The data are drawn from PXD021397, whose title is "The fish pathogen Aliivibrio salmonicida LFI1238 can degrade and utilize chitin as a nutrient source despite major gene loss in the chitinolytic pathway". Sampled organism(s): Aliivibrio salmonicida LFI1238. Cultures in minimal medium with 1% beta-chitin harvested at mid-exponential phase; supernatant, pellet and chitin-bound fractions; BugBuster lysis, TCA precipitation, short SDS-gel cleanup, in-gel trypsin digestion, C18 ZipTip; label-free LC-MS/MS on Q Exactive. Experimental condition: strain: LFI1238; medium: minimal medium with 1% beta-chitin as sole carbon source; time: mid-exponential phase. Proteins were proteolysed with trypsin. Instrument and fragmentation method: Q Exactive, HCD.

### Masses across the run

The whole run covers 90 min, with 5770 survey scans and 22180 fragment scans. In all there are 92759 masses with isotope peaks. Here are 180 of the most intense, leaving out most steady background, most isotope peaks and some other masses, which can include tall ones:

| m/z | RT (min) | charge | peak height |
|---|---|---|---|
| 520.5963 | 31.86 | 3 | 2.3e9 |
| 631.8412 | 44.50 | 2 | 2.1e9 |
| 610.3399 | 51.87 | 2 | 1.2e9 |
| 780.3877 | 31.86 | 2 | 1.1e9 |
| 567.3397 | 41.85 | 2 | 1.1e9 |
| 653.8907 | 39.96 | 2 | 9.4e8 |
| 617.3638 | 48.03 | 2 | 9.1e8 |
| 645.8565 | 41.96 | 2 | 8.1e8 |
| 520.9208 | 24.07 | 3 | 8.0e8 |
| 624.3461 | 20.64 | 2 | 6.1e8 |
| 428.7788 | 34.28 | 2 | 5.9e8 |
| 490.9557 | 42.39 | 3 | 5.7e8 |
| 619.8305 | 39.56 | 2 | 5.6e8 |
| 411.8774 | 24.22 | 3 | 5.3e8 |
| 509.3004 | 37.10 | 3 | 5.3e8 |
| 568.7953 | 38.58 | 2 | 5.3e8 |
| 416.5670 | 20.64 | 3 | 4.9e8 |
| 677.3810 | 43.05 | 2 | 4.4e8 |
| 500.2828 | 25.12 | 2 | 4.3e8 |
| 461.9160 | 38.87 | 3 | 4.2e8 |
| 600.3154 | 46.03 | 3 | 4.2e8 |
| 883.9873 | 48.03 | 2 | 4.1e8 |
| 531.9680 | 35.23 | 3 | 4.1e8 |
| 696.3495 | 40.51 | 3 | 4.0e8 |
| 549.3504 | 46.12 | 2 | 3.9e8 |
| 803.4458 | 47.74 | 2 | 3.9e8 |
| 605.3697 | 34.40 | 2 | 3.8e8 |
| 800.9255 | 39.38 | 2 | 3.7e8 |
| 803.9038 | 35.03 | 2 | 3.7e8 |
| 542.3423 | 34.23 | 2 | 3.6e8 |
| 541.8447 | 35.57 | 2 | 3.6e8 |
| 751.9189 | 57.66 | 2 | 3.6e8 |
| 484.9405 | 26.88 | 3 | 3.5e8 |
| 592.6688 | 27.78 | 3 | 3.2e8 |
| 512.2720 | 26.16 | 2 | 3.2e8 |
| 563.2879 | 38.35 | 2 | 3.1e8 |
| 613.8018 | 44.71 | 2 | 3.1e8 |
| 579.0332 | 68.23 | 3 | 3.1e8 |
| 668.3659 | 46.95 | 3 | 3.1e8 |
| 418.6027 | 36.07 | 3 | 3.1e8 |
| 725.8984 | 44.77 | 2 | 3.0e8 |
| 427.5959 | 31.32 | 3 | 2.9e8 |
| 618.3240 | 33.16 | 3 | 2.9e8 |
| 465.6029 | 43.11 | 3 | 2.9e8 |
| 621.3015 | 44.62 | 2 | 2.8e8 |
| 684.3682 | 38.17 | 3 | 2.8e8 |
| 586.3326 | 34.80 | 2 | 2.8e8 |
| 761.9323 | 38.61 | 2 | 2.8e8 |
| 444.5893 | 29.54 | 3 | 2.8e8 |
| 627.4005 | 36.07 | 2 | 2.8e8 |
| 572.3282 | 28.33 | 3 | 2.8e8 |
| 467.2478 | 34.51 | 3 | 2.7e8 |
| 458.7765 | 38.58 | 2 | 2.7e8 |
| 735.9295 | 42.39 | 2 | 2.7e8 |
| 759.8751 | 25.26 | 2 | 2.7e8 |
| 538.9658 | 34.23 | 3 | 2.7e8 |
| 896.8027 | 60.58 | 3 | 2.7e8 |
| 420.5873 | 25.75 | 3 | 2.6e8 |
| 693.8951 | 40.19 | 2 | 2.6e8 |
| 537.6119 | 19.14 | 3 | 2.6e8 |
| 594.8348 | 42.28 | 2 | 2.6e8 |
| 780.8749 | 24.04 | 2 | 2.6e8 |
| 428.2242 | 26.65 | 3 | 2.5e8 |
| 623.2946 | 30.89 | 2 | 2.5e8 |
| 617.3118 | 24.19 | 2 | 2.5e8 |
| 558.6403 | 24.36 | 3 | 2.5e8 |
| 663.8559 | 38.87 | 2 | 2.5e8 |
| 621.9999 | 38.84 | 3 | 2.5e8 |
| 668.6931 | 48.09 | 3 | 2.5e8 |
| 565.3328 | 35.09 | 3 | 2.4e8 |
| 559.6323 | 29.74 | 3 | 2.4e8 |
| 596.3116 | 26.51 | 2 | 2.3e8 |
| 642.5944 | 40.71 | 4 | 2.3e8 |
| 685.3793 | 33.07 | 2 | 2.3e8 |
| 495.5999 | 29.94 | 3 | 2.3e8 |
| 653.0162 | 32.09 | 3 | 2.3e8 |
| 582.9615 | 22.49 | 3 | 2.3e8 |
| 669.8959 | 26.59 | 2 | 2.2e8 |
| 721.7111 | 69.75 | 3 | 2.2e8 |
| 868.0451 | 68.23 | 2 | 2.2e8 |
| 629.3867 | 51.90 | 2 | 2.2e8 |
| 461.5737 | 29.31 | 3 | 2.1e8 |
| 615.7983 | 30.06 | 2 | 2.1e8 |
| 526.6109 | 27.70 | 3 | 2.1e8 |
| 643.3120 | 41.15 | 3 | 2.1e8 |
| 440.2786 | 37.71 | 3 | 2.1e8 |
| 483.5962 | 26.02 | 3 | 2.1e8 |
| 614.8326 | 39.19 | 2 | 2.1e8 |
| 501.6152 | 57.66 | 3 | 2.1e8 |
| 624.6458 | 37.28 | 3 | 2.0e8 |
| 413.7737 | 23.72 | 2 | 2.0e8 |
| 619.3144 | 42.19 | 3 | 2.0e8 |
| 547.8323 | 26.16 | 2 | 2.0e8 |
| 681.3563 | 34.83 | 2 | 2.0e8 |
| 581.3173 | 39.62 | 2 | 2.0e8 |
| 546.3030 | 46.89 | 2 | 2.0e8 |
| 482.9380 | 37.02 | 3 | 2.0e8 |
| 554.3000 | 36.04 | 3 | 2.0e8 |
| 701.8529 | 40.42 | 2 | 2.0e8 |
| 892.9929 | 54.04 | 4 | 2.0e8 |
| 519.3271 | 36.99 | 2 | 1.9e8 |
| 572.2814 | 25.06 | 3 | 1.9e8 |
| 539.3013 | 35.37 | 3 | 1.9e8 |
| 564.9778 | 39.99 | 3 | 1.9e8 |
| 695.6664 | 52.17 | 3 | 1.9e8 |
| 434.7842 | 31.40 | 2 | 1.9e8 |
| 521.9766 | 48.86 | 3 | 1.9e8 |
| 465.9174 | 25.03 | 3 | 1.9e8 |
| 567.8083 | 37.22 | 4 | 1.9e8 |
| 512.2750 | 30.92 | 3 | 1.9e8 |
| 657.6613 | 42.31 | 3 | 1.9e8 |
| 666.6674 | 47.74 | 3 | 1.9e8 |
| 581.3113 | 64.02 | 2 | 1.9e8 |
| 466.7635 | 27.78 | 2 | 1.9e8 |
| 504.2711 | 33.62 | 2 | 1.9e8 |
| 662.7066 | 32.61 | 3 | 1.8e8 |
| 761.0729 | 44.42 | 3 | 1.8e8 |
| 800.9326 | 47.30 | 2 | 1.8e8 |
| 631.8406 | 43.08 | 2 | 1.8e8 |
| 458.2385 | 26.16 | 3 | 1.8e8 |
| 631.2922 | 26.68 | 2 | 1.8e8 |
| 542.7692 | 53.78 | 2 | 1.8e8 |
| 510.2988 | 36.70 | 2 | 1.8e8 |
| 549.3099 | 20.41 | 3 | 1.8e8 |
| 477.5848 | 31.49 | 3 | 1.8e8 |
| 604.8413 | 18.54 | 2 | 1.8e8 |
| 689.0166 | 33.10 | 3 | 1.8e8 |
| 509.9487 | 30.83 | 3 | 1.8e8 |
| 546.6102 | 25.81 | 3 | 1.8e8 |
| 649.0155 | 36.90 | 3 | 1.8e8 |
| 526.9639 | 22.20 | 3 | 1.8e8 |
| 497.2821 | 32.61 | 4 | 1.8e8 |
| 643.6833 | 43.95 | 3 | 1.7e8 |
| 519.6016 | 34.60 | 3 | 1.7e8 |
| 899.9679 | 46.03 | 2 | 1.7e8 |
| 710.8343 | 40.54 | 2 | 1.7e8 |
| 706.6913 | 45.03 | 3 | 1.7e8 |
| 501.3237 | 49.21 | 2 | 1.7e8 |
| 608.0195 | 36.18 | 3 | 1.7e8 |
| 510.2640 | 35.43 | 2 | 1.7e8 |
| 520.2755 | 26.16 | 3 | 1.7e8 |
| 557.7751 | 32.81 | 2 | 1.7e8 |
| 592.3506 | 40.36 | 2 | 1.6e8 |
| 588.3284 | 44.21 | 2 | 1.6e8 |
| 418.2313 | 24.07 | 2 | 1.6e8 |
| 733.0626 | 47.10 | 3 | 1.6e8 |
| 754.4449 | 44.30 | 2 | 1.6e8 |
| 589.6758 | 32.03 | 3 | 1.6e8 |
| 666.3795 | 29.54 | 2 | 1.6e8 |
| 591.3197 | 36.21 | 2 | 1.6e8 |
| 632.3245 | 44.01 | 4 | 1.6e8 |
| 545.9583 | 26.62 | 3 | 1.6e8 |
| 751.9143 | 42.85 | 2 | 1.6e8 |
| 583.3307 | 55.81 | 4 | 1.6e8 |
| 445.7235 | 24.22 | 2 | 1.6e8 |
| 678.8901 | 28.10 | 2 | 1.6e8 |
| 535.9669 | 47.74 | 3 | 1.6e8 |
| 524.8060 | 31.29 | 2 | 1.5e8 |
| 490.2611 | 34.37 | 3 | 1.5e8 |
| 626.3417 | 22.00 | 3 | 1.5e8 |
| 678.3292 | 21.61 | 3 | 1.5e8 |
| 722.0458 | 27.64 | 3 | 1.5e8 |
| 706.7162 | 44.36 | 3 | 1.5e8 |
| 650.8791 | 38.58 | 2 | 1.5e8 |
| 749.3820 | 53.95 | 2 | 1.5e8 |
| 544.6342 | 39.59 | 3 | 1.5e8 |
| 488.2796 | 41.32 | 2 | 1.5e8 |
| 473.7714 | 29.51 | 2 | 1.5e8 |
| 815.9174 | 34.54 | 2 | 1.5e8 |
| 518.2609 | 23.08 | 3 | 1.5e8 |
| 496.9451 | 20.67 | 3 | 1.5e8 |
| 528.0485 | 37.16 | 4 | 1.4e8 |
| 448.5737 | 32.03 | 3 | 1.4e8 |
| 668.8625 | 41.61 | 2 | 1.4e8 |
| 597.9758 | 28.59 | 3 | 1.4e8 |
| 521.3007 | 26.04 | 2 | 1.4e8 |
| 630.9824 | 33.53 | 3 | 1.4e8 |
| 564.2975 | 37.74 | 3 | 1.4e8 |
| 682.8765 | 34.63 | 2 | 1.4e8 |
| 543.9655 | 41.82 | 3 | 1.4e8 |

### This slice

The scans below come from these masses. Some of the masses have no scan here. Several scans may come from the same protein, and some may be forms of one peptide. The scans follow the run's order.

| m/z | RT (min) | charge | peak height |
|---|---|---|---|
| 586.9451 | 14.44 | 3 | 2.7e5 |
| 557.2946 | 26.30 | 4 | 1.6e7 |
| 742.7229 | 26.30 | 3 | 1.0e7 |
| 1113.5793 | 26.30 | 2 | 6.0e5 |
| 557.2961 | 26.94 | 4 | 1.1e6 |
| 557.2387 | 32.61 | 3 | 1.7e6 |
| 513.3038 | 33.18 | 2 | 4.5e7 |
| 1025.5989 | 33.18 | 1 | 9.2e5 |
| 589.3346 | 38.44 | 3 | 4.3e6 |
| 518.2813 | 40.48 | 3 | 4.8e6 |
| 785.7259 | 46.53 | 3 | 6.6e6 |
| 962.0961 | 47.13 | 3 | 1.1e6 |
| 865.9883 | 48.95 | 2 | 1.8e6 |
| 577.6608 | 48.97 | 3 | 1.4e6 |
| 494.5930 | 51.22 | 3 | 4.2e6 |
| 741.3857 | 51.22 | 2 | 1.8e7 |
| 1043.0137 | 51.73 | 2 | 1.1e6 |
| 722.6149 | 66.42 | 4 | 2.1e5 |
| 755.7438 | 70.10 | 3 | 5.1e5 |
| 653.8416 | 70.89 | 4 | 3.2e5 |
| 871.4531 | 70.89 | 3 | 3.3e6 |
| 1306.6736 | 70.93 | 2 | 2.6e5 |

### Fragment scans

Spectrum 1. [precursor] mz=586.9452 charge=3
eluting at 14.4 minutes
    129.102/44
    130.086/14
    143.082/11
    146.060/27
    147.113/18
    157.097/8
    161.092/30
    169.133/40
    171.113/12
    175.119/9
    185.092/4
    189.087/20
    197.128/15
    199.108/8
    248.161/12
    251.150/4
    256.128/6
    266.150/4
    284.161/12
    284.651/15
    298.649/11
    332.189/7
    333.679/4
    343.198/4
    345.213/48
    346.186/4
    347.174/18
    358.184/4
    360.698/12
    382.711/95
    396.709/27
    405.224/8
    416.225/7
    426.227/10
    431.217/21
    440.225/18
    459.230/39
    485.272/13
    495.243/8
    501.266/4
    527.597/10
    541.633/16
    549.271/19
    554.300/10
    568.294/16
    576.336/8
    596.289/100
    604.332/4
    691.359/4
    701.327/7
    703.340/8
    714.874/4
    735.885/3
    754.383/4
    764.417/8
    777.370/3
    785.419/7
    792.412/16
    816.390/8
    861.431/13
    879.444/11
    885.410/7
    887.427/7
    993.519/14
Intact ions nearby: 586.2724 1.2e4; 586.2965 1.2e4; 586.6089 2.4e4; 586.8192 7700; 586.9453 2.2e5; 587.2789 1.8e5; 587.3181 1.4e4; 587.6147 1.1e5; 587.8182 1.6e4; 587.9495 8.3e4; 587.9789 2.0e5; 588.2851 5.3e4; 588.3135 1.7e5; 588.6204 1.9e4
Matched peaks: no ion series assigned
Best match: no reliable match

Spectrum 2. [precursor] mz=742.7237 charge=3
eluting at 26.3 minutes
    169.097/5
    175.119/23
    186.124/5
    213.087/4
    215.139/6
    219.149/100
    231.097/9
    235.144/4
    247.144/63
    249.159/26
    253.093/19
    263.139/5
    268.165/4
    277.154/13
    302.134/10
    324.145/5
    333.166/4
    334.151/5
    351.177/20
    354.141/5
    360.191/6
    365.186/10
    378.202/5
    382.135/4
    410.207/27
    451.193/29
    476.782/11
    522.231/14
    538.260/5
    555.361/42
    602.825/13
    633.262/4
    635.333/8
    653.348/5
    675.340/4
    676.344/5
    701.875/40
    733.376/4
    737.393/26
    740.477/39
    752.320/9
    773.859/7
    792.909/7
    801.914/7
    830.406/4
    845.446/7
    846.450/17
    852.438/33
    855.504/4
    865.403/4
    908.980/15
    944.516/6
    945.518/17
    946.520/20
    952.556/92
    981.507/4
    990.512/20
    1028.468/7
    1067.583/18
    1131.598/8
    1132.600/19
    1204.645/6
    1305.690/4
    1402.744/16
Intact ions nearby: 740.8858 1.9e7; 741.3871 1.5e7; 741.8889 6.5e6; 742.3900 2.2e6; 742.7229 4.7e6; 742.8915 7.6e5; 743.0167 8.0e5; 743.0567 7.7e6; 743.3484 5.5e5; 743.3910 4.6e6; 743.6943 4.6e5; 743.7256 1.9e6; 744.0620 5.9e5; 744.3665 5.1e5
Matched peaks: {"y1 +R": 175.119, "y5": 555.361, "y7 +GK": 740.477, "y8 +D": 855.504, "y9 +P": 952.556, "y9^2": 476.782, "y10 +D": 1067.583, "y11 +H": 1204.645, "y11^2": 602.825, "y12 +T": 1305.690, "y12^2": 653.348, "y13 +P": 1402.744, "y13^2": 701.875, "y14^2 +A": 737.393, "y15^2 +E": 801.914, "y16^2 +T": 852.438, "y17^2 +L": 908.980, "y18^2 +Y": 990.512, "b2 +FV": 247.144, "b3 +Y": 410.207, "y15-18^2": 792.909, "y18-18^2": 981.507, "a2": 219.149, "internal AP": 169.097, "internal GK": 186.124, "internal DP": 213.087, "internal LT": 215.139, "internal TE": 231.097, "internal VY-28": 235.144, "internal YL-28": 249.159, "internal HD": 253.093, "internal VY": 263.139, "internal PAV": 268.165, "internal YL": 277.154, "internal TEA": 302.134, "internal THD": 354.141, "internal YLT-18": 360.191, "internal YLT": 378.202, "internal PTHD": 451.193}
Best match: FVYLTEAPTHDPDGKPAVIR
Confidence: almost certain, 99%
From: DNA topoisomerase 1 (topA, B6EJI6)

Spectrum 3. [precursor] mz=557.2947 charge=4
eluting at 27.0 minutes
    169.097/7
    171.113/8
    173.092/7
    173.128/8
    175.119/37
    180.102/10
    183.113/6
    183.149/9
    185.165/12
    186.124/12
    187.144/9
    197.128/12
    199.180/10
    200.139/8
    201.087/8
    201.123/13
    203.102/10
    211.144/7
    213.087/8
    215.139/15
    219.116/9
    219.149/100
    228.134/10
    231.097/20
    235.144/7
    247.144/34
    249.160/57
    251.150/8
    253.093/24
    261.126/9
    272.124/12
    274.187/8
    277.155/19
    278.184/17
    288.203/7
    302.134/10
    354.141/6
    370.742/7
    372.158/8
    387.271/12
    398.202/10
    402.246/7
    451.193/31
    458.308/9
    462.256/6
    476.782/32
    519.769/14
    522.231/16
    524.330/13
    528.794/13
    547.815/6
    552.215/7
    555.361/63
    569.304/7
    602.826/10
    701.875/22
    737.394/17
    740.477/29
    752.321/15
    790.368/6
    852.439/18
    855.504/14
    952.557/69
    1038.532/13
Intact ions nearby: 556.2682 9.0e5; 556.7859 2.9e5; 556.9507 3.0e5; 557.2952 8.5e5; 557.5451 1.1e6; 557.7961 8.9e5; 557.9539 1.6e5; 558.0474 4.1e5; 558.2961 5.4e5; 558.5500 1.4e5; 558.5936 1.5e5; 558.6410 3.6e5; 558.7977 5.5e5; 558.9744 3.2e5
Same neutral mass as scan 2, at another charge. The peaks in common include that scan's y7, y8, y9, y9^2, y11^2, y13^2, y14^2 and y16^2.
Matched peaks: {"y1 +R": 175.119, "y2 +I": 288.203, "y3 +V": 387.271, "y4 +A": 458.308, "y5 +P": 555.361, "y5^2": 278.184, "y7 +GK": 740.477, "y7^2": 370.742, "y8 +D": 855.504, "y9 +P": 952.557, "y9^2": 476.782, "y11^2 +HD": 602.826, "y13^2 +PT": 701.875, "y14^2 +A": 737.394, "y16^2 +TE": 852.439, "b2 +FV": 247.144, "a2": 219.149, "internal AP": 169.097, "internal AV": 171.113, "internal EA-28": 173.092, "internal GK": 186.124, "internal LT-28": 187.144, "internal LT-18": 197.128, "internal EA": 201.087, "internal TE-28": 203.102, "internal DP": 213.087, "internal LT": 215.139, "internal TE": 231.097, "internal YL-28": 249.160, "internal HD": 253.093, "internal YL": 277.155, "internal TEA": 302.134, "internal THD": 354.141, "internal PDGK": 398.202, "internal PTHD": 451.193}
Best match: FVYLTEAPTHDPDGKPAVIR
Confidence: almost certain, 99%
From: DNA topoisomerase 1 (topA, B6EJI6)

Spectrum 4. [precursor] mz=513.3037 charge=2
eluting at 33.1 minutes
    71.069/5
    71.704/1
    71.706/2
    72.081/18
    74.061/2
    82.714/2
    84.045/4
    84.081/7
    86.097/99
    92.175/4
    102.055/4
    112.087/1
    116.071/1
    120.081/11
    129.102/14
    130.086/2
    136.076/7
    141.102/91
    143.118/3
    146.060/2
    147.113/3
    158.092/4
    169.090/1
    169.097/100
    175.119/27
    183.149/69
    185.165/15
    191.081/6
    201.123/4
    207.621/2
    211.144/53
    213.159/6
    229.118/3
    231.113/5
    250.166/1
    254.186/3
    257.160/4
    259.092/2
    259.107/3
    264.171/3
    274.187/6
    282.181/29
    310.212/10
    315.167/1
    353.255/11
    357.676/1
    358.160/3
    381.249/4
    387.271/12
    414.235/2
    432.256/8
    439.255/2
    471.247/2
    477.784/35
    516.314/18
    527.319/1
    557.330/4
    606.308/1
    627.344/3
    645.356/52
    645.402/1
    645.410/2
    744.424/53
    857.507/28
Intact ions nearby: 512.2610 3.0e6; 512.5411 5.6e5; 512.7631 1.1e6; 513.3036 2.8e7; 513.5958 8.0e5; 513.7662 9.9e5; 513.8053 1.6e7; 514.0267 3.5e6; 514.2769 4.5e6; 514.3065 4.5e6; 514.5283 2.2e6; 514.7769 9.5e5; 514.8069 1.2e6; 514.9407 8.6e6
Matched peaks: {"y1 +R": 175.119, "y2 +V": 274.187, "y3 +L": 387.271, "y4 +E": 516.314, "y5 +E": 645.356, "y6 +V": 744.424, "y7 +L": 857.507, "y8^2 +P": 477.784, "b2 +AP": 169.097, "b3 +L": 282.181, "b4 +V": 381.249, "y1-17": 158.092, "y2-17": 257.160, "y5-18": 627.344, "b3-18": 264.171, "a2": 141.102, "a3": 254.186, "a4": 353.255, "internal PL-28": 183.149, "internal LV-28": 185.165, "internal VE-28": 201.123, "internal PL": 211.144, "internal LV": 213.159, "internal VE": 229.118, "internal EE": 259.092, "internal PLV": 310.212, "internal VEE": 358.160, "internal PLVE": 439.255, "internal LVEE": 471.247, "imm V": 72.081, "imm E-18": 84.045, "imm L/I": 86.097, "imm E": 102.055, "imm R-17": 112.087}
Best match: APLVEELVR
Confidence: almost certain, 99%
From: DNA topoisomerase 1 (topA, B6EJI6)

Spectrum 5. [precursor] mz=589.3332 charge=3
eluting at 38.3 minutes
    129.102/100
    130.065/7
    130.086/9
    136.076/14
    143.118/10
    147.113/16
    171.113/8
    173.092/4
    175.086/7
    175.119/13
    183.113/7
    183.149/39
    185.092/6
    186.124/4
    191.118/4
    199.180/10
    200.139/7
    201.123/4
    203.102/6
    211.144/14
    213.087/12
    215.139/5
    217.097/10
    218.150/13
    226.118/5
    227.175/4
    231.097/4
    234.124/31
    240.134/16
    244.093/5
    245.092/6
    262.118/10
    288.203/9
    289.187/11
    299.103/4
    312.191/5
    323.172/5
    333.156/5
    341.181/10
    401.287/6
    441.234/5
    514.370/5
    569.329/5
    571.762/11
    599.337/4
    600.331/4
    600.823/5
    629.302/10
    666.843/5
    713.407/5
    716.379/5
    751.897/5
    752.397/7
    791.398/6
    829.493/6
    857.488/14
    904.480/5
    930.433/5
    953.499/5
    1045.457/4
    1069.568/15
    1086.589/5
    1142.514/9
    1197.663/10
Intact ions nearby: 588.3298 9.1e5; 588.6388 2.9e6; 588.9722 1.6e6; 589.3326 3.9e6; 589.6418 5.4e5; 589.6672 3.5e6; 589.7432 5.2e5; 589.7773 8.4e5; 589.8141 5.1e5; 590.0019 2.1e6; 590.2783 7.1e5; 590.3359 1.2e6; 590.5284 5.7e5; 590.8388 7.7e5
Matched peaks: no ion series assigned
Best match: no peptide assigned

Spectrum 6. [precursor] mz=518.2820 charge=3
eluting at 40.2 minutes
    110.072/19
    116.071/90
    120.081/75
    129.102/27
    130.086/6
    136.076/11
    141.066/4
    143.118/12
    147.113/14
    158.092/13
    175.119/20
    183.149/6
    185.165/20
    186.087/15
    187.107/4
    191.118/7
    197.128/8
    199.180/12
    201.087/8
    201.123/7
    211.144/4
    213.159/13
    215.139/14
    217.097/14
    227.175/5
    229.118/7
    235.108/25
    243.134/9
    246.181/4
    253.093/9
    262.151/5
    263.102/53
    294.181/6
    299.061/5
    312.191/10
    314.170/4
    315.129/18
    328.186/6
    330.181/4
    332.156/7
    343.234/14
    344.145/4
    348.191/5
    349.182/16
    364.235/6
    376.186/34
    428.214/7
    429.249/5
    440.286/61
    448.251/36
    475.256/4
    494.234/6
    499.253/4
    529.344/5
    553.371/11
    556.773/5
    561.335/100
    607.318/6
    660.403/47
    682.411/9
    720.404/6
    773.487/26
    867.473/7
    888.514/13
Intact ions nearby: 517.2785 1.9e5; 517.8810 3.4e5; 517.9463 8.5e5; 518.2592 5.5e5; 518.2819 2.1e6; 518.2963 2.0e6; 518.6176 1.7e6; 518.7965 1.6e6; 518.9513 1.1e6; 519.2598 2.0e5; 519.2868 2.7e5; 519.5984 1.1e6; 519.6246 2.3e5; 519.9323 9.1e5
Matched peaks: {"y1 +K": 147.113, "y2 +V": 246.181, "y3 +P": 343.234, "y4 +P": 440.286, "y5 +L": 553.371, "y6 +E": 682.411, "b2 +NA": 186.087, "b3 +E": 315.129, "b4 +I": 428.214, "b5 +A": 499.253, "y1-18": 129.102, "y1-17": 130.086, "a2": 158.092}
Best match: NAEIAEELELPPVK isolated at M+1
Confidence: highly likely, 90%
From: Iron-sulfur cluster assembly scaffold protein IscU (VSAL_I0718, B6EGX6)
Likely also present: LLHDQLFKLDDVP, charge 3, m/z 518.28; its peaks: y1 116.071, y2 215.139, b2 227.175, b3 364.235, b5 607.318, b6 720.404, b7 867.473

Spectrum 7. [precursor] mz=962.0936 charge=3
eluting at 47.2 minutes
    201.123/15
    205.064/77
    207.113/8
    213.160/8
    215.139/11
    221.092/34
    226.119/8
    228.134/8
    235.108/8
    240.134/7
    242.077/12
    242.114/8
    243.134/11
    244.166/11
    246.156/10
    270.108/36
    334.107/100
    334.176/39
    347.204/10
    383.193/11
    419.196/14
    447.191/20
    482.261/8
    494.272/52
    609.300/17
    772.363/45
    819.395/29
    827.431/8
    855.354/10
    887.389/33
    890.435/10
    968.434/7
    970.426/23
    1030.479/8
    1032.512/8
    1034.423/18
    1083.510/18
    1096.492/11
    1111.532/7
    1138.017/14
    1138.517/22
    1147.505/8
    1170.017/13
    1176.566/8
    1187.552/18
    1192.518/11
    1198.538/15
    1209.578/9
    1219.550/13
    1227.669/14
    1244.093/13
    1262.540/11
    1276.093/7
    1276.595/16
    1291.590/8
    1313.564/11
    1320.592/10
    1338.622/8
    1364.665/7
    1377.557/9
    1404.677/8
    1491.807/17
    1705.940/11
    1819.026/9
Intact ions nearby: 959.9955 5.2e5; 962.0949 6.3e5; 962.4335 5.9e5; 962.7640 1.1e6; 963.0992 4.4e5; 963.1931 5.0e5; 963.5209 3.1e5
Matched peaks: {"y2 +AR": 246.156, "y3 +T": 347.204, "y4 +F": 494.272, "y5 +D": 609.300, "y6 +Y": 772.363, "y7 +D": 887.389, "y8 +M(+15.99)": 1034.423, "y9 +L": 1147.505, "y10 +D": 1262.540, "y11 +D": 1377.557, "y19^2": 1170.017, "y20^2 +V": 1219.550, "y21^2 +I": 1276.093, "b2 +M(+15.99)G": 205.064, "b3 +E": 334.107, "b4 +I": 447.191, "y8-64": 970.426, "y9-64": 1083.510, "y10-64": 1198.538, "y11-64": 1313.564, "y19-64^2": 1138.017, "y20-64^2": 1187.552, "y21-64^2": 1244.093, "b3-64": 270.108, "b4-64": 383.193, "b5-64": 482.261, "a4": 419.196, "internal VT": 201.123, "internal SF-28": 207.113, "internal IV": 213.160, "internal EI-28": 215.139, "internal LN": 228.134, "internal SF": 235.108, "internal EI": 243.134, "y19-64^2 iso1": 1138.517, "y21^2 iso1": 1276.595}
Best match: M(+15.99)GEIVTDRLNQSFDDLM(+15.99)DYDFTAR
Confidence: almost certain, 99%
From: DNA topoisomerase 1 (topA, B6EJI6)

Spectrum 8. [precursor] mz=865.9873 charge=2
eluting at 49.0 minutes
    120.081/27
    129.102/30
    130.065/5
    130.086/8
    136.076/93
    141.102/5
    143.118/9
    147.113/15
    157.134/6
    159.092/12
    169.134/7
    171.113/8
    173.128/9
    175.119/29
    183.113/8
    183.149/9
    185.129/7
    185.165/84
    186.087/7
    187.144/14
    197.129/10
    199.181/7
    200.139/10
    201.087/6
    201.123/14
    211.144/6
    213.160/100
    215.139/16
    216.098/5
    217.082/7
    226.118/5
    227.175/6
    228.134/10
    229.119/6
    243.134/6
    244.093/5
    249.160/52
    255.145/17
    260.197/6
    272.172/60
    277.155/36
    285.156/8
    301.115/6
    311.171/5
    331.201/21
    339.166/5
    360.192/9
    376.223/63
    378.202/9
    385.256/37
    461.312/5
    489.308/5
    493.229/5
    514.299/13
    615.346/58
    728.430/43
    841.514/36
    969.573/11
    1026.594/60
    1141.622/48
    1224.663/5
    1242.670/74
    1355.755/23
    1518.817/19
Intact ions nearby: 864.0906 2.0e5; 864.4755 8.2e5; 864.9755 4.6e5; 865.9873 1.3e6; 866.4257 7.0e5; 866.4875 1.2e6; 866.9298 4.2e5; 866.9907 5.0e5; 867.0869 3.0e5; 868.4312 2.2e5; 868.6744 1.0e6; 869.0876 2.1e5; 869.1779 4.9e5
Matched peaks: {"y1 +R": 175.119, "y2 +P": 272.172, "y3 +L": 385.256, "y4 +E": 514.299, "y5 +T": 615.346, "y6 +I": 728.430, "y7 +L": 841.514, "y8 +Q": 969.573, "y9 +G": 1026.594, "y10 +D": 1141.622, "y11 +T": 1242.670, "y12 +L": 1355.755, "y13 +Y": 1518.817, "b2 +VI": 213.160, "b3 +Y": 376.223, "b4 +L": 489.308, "y2-17": 255.145, "y11-18": 1224.663, "a2": 185.165, "a4": 461.312, "internal LP-28": 183.149, "internal GQ": 186.087, "internal LT-28": 187.144, "internal LT-18": 197.129, "internal LI-28": 199.181, "internal LP": 211.144, "internal LT": 215.139, "internal TD": 217.082, "internal LI": 227.175, "internal EL": 243.134, "internal IY-28": 249.160, "internal IY": 277.155, "internal DGQ": 301.115, "internal YLT-18": 360.192, "internal YLT": 378.202, "internal YLTD": 493.229, "imm Y": 136.076}
Best match: VIYLTDGQLITELPR
Confidence: almost certain, 99%
From: Hemolysin-type calcium-binding protein (VSAL_II0020, B6EQ12)

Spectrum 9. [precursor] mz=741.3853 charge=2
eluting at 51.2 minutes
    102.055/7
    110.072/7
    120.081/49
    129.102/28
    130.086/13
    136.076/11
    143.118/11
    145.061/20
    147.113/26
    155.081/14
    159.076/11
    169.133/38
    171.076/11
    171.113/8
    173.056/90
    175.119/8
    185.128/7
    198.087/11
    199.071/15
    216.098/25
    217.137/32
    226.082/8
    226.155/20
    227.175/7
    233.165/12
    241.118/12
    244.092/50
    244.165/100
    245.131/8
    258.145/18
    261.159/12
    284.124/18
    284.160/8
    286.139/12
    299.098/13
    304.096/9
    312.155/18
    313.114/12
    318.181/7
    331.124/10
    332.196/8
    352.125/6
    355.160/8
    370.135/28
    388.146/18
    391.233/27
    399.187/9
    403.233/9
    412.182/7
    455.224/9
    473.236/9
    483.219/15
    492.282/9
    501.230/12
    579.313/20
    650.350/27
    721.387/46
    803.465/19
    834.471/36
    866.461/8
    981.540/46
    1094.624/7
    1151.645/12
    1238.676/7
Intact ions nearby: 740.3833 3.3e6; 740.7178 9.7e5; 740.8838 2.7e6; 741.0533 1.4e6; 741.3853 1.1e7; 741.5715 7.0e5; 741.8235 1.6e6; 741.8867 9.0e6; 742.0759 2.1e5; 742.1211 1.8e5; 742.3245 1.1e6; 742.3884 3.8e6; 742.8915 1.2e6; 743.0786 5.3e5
Matched peaks: {"y1 +K": 147.113, "y2 +P": 244.165, "y3 +F": 391.233, "y4 +T": 492.282, "y5 +S": 579.313, "y6 +A": 650.350, "y7 +A": 721.387, "y8 +L": 834.471, "y9 +F": 981.540, "y10 +L": 1094.624, "y11 +G": 1151.645, "y12 +S": 1238.676, "b2 +DG": 173.056, "b3 +A": 244.092, "b4 +S": 331.124, "b5 +G": 388.146, "b6 +L": 501.230, "y1-18": 129.102, "y1-17": 130.086, "y2-18": 226.155, "b3-18": 226.082, "b4-18": 313.114, "b5-18": 370.135, "b6-18": 483.219, "a2": 145.061, "a3": 216.098, "a6": 473.236, "internal GL-28": 143.118, "internal AS": 159.076, "internal GL": 171.113, "internal LA": 185.128, "internal LF-28": 233.165, "internal SGL": 258.145, "internal LF": 261.159, "internal GLF": 318.181, "internal FLA": 332.196, "internal FLAA": 403.233, "imm F": 120.081}
Best match: DGASGLFLAASTFPK
Confidence: almost certain, 99%
From: DNA topoisomerase 1 (topA, B6EJI6)

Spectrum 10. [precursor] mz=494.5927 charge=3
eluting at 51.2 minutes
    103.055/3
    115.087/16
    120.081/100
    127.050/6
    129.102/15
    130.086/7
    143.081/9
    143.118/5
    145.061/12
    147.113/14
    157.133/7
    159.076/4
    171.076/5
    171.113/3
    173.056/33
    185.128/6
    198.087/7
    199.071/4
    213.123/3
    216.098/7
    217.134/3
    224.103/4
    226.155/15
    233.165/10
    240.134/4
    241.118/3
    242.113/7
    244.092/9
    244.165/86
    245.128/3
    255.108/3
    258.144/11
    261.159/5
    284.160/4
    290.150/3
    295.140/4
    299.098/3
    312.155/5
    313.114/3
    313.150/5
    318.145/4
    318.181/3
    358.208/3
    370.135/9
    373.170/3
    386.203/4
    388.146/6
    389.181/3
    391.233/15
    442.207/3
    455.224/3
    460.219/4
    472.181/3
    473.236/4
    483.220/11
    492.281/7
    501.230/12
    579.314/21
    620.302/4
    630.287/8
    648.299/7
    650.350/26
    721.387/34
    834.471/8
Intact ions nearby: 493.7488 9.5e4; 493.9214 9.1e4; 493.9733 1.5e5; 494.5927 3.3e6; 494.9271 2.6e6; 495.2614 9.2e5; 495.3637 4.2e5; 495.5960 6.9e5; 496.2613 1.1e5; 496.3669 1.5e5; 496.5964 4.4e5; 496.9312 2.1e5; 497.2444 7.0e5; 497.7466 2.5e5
The same neutral mass as scan 9, in a different charge state and at about the same time. Shared peaks include that scan's y1, y2, y3, y4, y5, y6, y7 and y8.
Matched peaks: {"y1 +K": 147.113, "y2 +P": 244.165, "y3 +F": 391.233, "y4 +T": 492.281, "y5 +S": 579.314, "y6 +A": 650.350, "y7 +A": 721.387, "y8 +L": 834.471, "b2 +DG": 173.056, "b3 +A": 244.092, "b5 +SG": 388.146, "b6 +L": 501.230, "b7 +F": 648.299, "y1-18": 129.102, "y1-17": 130.086, "y2-18": 226.155, "b4-18": 313.114, "b5-18": 370.135, "b6-18": 483.220, "b7-18": 630.287, "a2": 145.061, "a3": 216.098, "a6": 473.236, "a7": 620.302, "internal AA-28": 115.087, "internal AA": 143.081, "internal GL-28": 143.118, "internal LA-28": 157.133, "internal AS": 159.076, "internal GL": 171.113, "internal LA": 185.128, "internal FP-28": 217.134, "internal LF-28": 233.165, "internal SGL-18": 240.134, "internal FP": 245.128, "internal SGL": 258.144, "internal LF": 261.159, "internal GLF": 318.181, "imm F": 120.081}
Best match: DGASGLFLAASTFPK
Confidence: almost certain, 99%
From: DNA topoisomerase 1 (topA, B6EJI6)

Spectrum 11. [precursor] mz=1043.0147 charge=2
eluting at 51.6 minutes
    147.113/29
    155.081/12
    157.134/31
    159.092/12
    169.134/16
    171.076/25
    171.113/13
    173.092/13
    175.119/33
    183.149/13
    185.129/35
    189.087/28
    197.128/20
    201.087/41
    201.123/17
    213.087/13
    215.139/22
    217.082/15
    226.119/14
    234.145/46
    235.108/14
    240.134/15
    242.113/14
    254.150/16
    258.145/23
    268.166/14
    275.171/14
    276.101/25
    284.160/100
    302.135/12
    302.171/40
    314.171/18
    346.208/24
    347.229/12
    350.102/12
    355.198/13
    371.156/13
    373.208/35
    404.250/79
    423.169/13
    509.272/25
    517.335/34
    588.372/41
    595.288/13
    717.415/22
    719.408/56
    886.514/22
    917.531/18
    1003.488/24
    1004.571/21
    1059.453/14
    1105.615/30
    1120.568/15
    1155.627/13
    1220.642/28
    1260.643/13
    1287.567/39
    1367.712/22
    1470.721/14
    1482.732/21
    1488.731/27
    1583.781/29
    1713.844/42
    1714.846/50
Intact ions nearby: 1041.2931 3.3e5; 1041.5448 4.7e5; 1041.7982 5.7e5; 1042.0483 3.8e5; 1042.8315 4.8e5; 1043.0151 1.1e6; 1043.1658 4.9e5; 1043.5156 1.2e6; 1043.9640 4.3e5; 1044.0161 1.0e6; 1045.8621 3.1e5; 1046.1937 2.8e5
Matched peaks: {"y1 +K": 147.113, "y2 +S": 234.145, "y3 +L": 347.229, "y4 +G": 404.250, "y5 +L": 517.335, "y6 +A": 588.372, "y7 +E": 717.415, "y9 +SL": 917.531, "y10 +S": 1004.571, "y11 +T": 1105.615, "y12 +D": 1220.642, "y13 +F": 1367.712, "y14 +D": 1482.732, "y15 +T": 1583.781, "b2 +ST": 189.087, "b3 +I": 302.171, "b4 +A": 373.208, "b2-18": 171.076, "b3-18": 284.160, "b4-18": 355.198, "internal IA-28": 157.134, "internal LG": 171.113, "internal AE-28": 173.092, "internal IA": 185.129, "internal TI-18": 197.128, "internal AE": 201.087, "internal SL": 201.123, "internal TI": 215.139, "internal TD": 217.082, "internal GLS-18": 240.134, "internal GLS": 258.145, "internal AET": 302.135, "internal IAE": 314.171}
Best match: STIAETDFDTSSLEALGLSK
Confidence: almost certain, 99%
From: Hemolysin-type calcium-binding protein (VSAL_II0020, B6EQ12)

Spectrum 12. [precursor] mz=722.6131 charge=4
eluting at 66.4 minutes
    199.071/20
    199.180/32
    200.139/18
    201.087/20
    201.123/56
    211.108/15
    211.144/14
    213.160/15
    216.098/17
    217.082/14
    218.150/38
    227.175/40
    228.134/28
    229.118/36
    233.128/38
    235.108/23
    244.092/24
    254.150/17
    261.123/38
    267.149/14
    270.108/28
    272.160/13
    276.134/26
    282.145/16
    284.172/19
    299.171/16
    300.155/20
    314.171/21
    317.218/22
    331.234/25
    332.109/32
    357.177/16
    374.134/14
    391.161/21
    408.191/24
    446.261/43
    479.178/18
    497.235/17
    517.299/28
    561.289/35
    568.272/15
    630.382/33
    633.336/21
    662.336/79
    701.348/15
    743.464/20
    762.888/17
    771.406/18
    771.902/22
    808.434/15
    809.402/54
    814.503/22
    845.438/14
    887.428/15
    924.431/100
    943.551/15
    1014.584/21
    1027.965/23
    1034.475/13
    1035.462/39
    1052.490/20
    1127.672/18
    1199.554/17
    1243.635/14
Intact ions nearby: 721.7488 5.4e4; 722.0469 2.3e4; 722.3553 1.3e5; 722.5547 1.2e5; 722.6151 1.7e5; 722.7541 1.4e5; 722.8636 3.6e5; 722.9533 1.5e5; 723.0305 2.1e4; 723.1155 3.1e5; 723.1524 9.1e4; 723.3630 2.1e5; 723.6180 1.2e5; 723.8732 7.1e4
Matched peaks: {"y2 +AK": 218.150, "y3 +I": 331.234, "y4 +D": 446.261, "y5 +D": 561.289, "y6 +T": 662.336, "y7 +F": 809.402, "y8 +D": 924.431, "y9 +Q": 1052.490, "y10 +F": 1199.554, "b3 +IAE": 314.171, "b7": 701.348, "b8 +W": 887.428, "b11 +KEV": 1243.635, "b14^2 +LNA": 771.406, "y2-18": 200.139, "y2-17": 201.123, "y9-18": 1034.475, "y9-17": 1035.462, "b14-17^2": 762.888, "internal LNA": 299.171, "internal DIA": 300.155, "internal TDD": 332.109, "internal FQD": 391.161, "internal DFTD": 479.178, "b14^2 iso1": 771.902}
Best match: IAEGSKDWKEVLNAFFQDFTDDIAK
Confidence: almost certain, 99%
From: DNA topoisomerase 1 (topA, B6EJI6)

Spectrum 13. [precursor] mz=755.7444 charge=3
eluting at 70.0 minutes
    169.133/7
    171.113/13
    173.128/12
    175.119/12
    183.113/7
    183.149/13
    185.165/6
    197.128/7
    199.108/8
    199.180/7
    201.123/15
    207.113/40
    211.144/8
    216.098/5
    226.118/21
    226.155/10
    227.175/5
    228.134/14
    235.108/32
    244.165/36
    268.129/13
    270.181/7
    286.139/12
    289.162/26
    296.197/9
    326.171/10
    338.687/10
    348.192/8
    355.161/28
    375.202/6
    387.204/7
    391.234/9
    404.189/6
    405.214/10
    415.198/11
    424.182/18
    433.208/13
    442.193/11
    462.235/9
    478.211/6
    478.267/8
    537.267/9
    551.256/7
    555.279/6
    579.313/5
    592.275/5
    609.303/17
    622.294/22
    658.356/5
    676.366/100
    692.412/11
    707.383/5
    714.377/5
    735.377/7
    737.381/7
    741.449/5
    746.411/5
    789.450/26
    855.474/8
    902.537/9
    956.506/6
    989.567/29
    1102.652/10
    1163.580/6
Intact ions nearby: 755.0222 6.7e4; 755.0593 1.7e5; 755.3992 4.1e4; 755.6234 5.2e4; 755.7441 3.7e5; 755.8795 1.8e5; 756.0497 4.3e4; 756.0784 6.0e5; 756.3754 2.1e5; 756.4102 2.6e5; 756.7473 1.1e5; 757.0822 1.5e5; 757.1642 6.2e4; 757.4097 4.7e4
Matched peaks: {"y2 +PK": 244.165, "y3 +F": 391.234, "y4 +S": 478.267, "y5 +T": 579.313, "y6 +P": 676.366, "y6^2": 338.687, "y7 +I": 789.450, "y8 +L": 902.537, "y9 +S": 989.567, "y10 +I": 1102.652, "b2 +SF": 235.108, "b3 +I": 348.192, "b4 +N": 462.235, "b5 +F": 609.303, "b10": 1163.580, "y2-18": 226.155, "y6-18": 658.356, "b5-17": 592.275, "a2": 207.113, "internal PT-28": 171.113, "internal SL-28": 173.128, "internal SL-18": 183.113, "internal IP-28": 183.149, "internal PT": 199.108, "internal LI-28": 199.180, "internal SL": 201.123, "internal IP": 211.144, "internal PQ": 226.118, "internal LI": 227.175, "internal IN": 228.134, "internal PTS-18": 268.129, "internal PTS": 286.139, "internal PQE": 355.161, "internal FIN": 375.202, "internal PTSF": 433.208, "internal PQES": 442.193, "internal PQESL": 555.279}
Best match: SFINFPQESLISLIPTSFPK
Confidence: almost certain, 99%
From: Signaling protein (VSAL_I2930, B6EGP9)

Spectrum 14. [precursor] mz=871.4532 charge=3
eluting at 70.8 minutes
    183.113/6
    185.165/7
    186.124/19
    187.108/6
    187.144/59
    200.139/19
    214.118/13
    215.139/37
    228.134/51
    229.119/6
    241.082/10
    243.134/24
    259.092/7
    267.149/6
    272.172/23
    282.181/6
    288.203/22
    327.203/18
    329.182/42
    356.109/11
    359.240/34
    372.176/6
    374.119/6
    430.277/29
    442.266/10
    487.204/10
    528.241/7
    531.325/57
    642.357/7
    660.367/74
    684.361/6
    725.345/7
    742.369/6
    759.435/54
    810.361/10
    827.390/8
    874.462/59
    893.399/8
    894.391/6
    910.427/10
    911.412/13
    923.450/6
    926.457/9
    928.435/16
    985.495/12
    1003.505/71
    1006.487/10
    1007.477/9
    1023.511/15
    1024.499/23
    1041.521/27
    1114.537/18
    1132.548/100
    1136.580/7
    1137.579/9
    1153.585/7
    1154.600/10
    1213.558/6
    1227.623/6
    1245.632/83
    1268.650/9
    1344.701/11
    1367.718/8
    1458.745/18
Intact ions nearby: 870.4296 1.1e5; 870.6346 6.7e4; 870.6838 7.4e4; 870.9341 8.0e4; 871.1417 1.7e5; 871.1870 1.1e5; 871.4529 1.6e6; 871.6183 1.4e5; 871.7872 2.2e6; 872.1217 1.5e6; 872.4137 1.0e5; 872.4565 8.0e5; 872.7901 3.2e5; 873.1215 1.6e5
Matched peaks: {"y2 +LR": 288.203, "y3 +A": 359.240, "y4 +A": 430.277, "y5 +T": 531.325, "y6 +E": 660.367, "y7 +V": 759.435, "y8 +D": 874.462, "y9 +E": 1003.505, "y10 +E": 1132.548, "y11 +L": 1245.632, "y12 +V": 1344.701, "y13 +N": 1458.745, "b2 +TI": 215.139, "b3 +N": 329.182, "b4 +L": 442.266, "b7 +GNE": 742.369, "b9 +EG": 928.435, "b10 +I": 1041.521, "b11 +I": 1154.600, "b12 +N": 1268.650, "b13 +V": 1367.718, "y6-18": 642.357, "y9-18": 985.495, "y10-18": 1114.537, "y11-18": 1227.623, "b7-17": 725.345, "b9-18": 910.427, "b9-17": 911.412, "b10-18": 1023.511, "b10-17": 1024.499, "b11-17": 1137.579, "a2": 187.144, "internal NV-28": 186.124, "internal IN-28": 200.139, "internal NV": 214.118, "internal IN": 228.134, "internal VE": 229.119, "internal EE-18": 241.082, "internal LE": 243.134, "internal EE": 259.092, "internal INV": 327.203, "internal EED-18": 356.109, "internal LEE": 372.176, "internal EED": 374.119, "internal LEED": 487.204}
Best match: TINLGNEEGIINVLEEDVETAALR
Confidence: almost certain, 99%
From: DNA topoisomerase 1 (topA, B6EJI6)

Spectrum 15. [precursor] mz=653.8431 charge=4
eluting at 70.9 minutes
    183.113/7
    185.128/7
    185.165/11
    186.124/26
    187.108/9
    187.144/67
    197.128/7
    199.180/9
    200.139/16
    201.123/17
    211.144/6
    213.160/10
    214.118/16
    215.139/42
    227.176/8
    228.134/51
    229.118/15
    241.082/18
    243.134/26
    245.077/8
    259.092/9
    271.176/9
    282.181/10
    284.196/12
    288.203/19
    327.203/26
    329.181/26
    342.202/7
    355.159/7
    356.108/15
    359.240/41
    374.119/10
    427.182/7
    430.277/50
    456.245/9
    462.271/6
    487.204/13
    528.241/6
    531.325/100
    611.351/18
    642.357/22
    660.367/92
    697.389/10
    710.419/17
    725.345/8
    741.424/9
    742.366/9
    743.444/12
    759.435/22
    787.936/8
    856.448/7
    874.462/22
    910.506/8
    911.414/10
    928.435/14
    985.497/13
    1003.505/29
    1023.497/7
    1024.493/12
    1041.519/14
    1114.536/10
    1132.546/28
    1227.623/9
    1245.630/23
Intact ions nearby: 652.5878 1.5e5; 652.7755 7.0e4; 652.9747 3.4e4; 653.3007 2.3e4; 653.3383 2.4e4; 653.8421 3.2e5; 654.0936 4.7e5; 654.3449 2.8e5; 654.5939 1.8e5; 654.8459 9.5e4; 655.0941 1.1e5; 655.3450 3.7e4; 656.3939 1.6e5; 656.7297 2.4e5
The same neutral mass as scan 14, in a different charge state and at about the same time. Shared peaks include scan 14's y4, y5, y6, y7, y8, y9, y10 and y11.
Matched peaks: {"y2 +LR": 288.203, "y3 +A": 359.240, "y4 +A": 430.277, "y5 +T": 531.325, "y6 +E": 660.367, "y7 +V": 759.435, "y8 +D": 874.462, "y9 +E": 1003.505, "y10 +E": 1132.546, "y11 +L": 1245.630, "b2 +TI": 215.139, "b3 +N": 329.181, "b7": 742.366, "b9 +EG": 928.435, "b10 +I": 1041.519, "y2-17": 271.176, "y6-18": 642.357, "y7-18": 741.424, "y8-18": 856.448, "y9-18": 985.497, "y10-18": 1114.536, "y11-18": 1227.623, "b2-18": 197.128, "b7-17": 725.345, "b9-17": 911.414, "b10-17": 1024.493, "a2": 187.144, "internal AL": 185.128, "internal VL-28": 185.165, "internal NV-28": 186.124, "internal II-28": 199.180, "internal IN-28": 200.139, "internal VE-28": 201.123, "internal VL": 213.160, "internal NV": 214.118, "internal II": 227.176, "internal IN": 228.134, "internal VE": 229.118, "internal EE-18": 241.082, "internal LE": 243.134, "internal ED": 245.077, "internal EE": 259.092, "internal GII": 284.196, "internal INV": 327.203, "internal VLE": 342.202, "internal EED-18": 356.108, "internal EED": 374.119, "internal NVLE": 456.245, "internal LEED": 487.204}
Best match: TINLGNEEGIINVLEEDVETAALR
Confidence: almost certain, 99%
From: DNA topoisomerase 1 (topA, B6EJI6)

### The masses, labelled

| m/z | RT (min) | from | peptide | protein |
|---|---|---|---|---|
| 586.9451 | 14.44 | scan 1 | unknown | - |
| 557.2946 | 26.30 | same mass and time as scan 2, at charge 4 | FVYLTEAPTHDPDGKPAVIR | topA |
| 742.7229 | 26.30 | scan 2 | FVYLTEAPTHDPDGKPAVIR | topA |
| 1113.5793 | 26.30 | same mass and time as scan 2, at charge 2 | FVYLTEAPTHDPDGKPAVIR | topA |
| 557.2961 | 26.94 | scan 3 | FVYLTEAPTHDPDGKPAVIR | topA |
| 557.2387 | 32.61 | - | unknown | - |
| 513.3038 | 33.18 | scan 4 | APLVEELVR | topA |
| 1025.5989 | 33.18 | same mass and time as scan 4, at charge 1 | APLVEELVR | topA |
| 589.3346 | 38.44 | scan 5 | unknown | - |
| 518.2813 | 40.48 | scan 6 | NAEIAEELELPPVK isolated at M+1 | Iron-sulfur cluster assembly scaffold protein IscU (B6EGX6) |
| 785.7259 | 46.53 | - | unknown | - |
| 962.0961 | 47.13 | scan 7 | M(+15.99)GEIVTDRLNQSFDDLM(+15.99)DYDFTAR | topA |
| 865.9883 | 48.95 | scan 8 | VIYLTDGQLITELPR | Hemolysin-type calcium-binding protein (B6EQ12) |
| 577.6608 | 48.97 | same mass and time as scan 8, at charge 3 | VIYLTDGQLITELPR | Hemolysin-type calcium-binding protein (B6EQ12) |
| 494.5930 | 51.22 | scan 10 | DGASGLFLAASTFPK | topA |
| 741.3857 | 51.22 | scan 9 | DGASGLFLAASTFPK | topA |
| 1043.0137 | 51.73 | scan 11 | STIAETDFDTSSLEALGLSK | Hemolysin-type calcium-binding protein (B6EQ12) |
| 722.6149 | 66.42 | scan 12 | IAEGSKDWKEVLNAFFQDFTDDIAK | topA |
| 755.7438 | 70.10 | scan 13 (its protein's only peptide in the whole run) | SFINFPQESLISLIPTSFPK | Signaling protein (B6EGP9) (rests on one peptide) |
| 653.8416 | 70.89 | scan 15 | TINLGNEEGIINVLEEDVETAALR | topA |
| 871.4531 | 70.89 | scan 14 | TINLGNEEGIINVLEEDVETAALR | topA |
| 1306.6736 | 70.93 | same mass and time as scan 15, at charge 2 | TINLGNEEGIINVLEEDVETAALR | topA |

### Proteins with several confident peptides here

- Scans 2, 3, 4, 7, 9, 10, 12, 14 and 15: 6 peptides of DNA topoisomerase 1 (topA, B6EJI6). These scans cover residues 527-550, 558-582, 638-661, 778-792, 798-806 and 815-834 of its 879 residues.
- Scans 8 and 11: 2 peptides of Hemolysin-type calcium-binding protein (VSAL_II0020, B6EQ12). These scans cover residues 108-127 and 2596-2610 of its 2890 residues.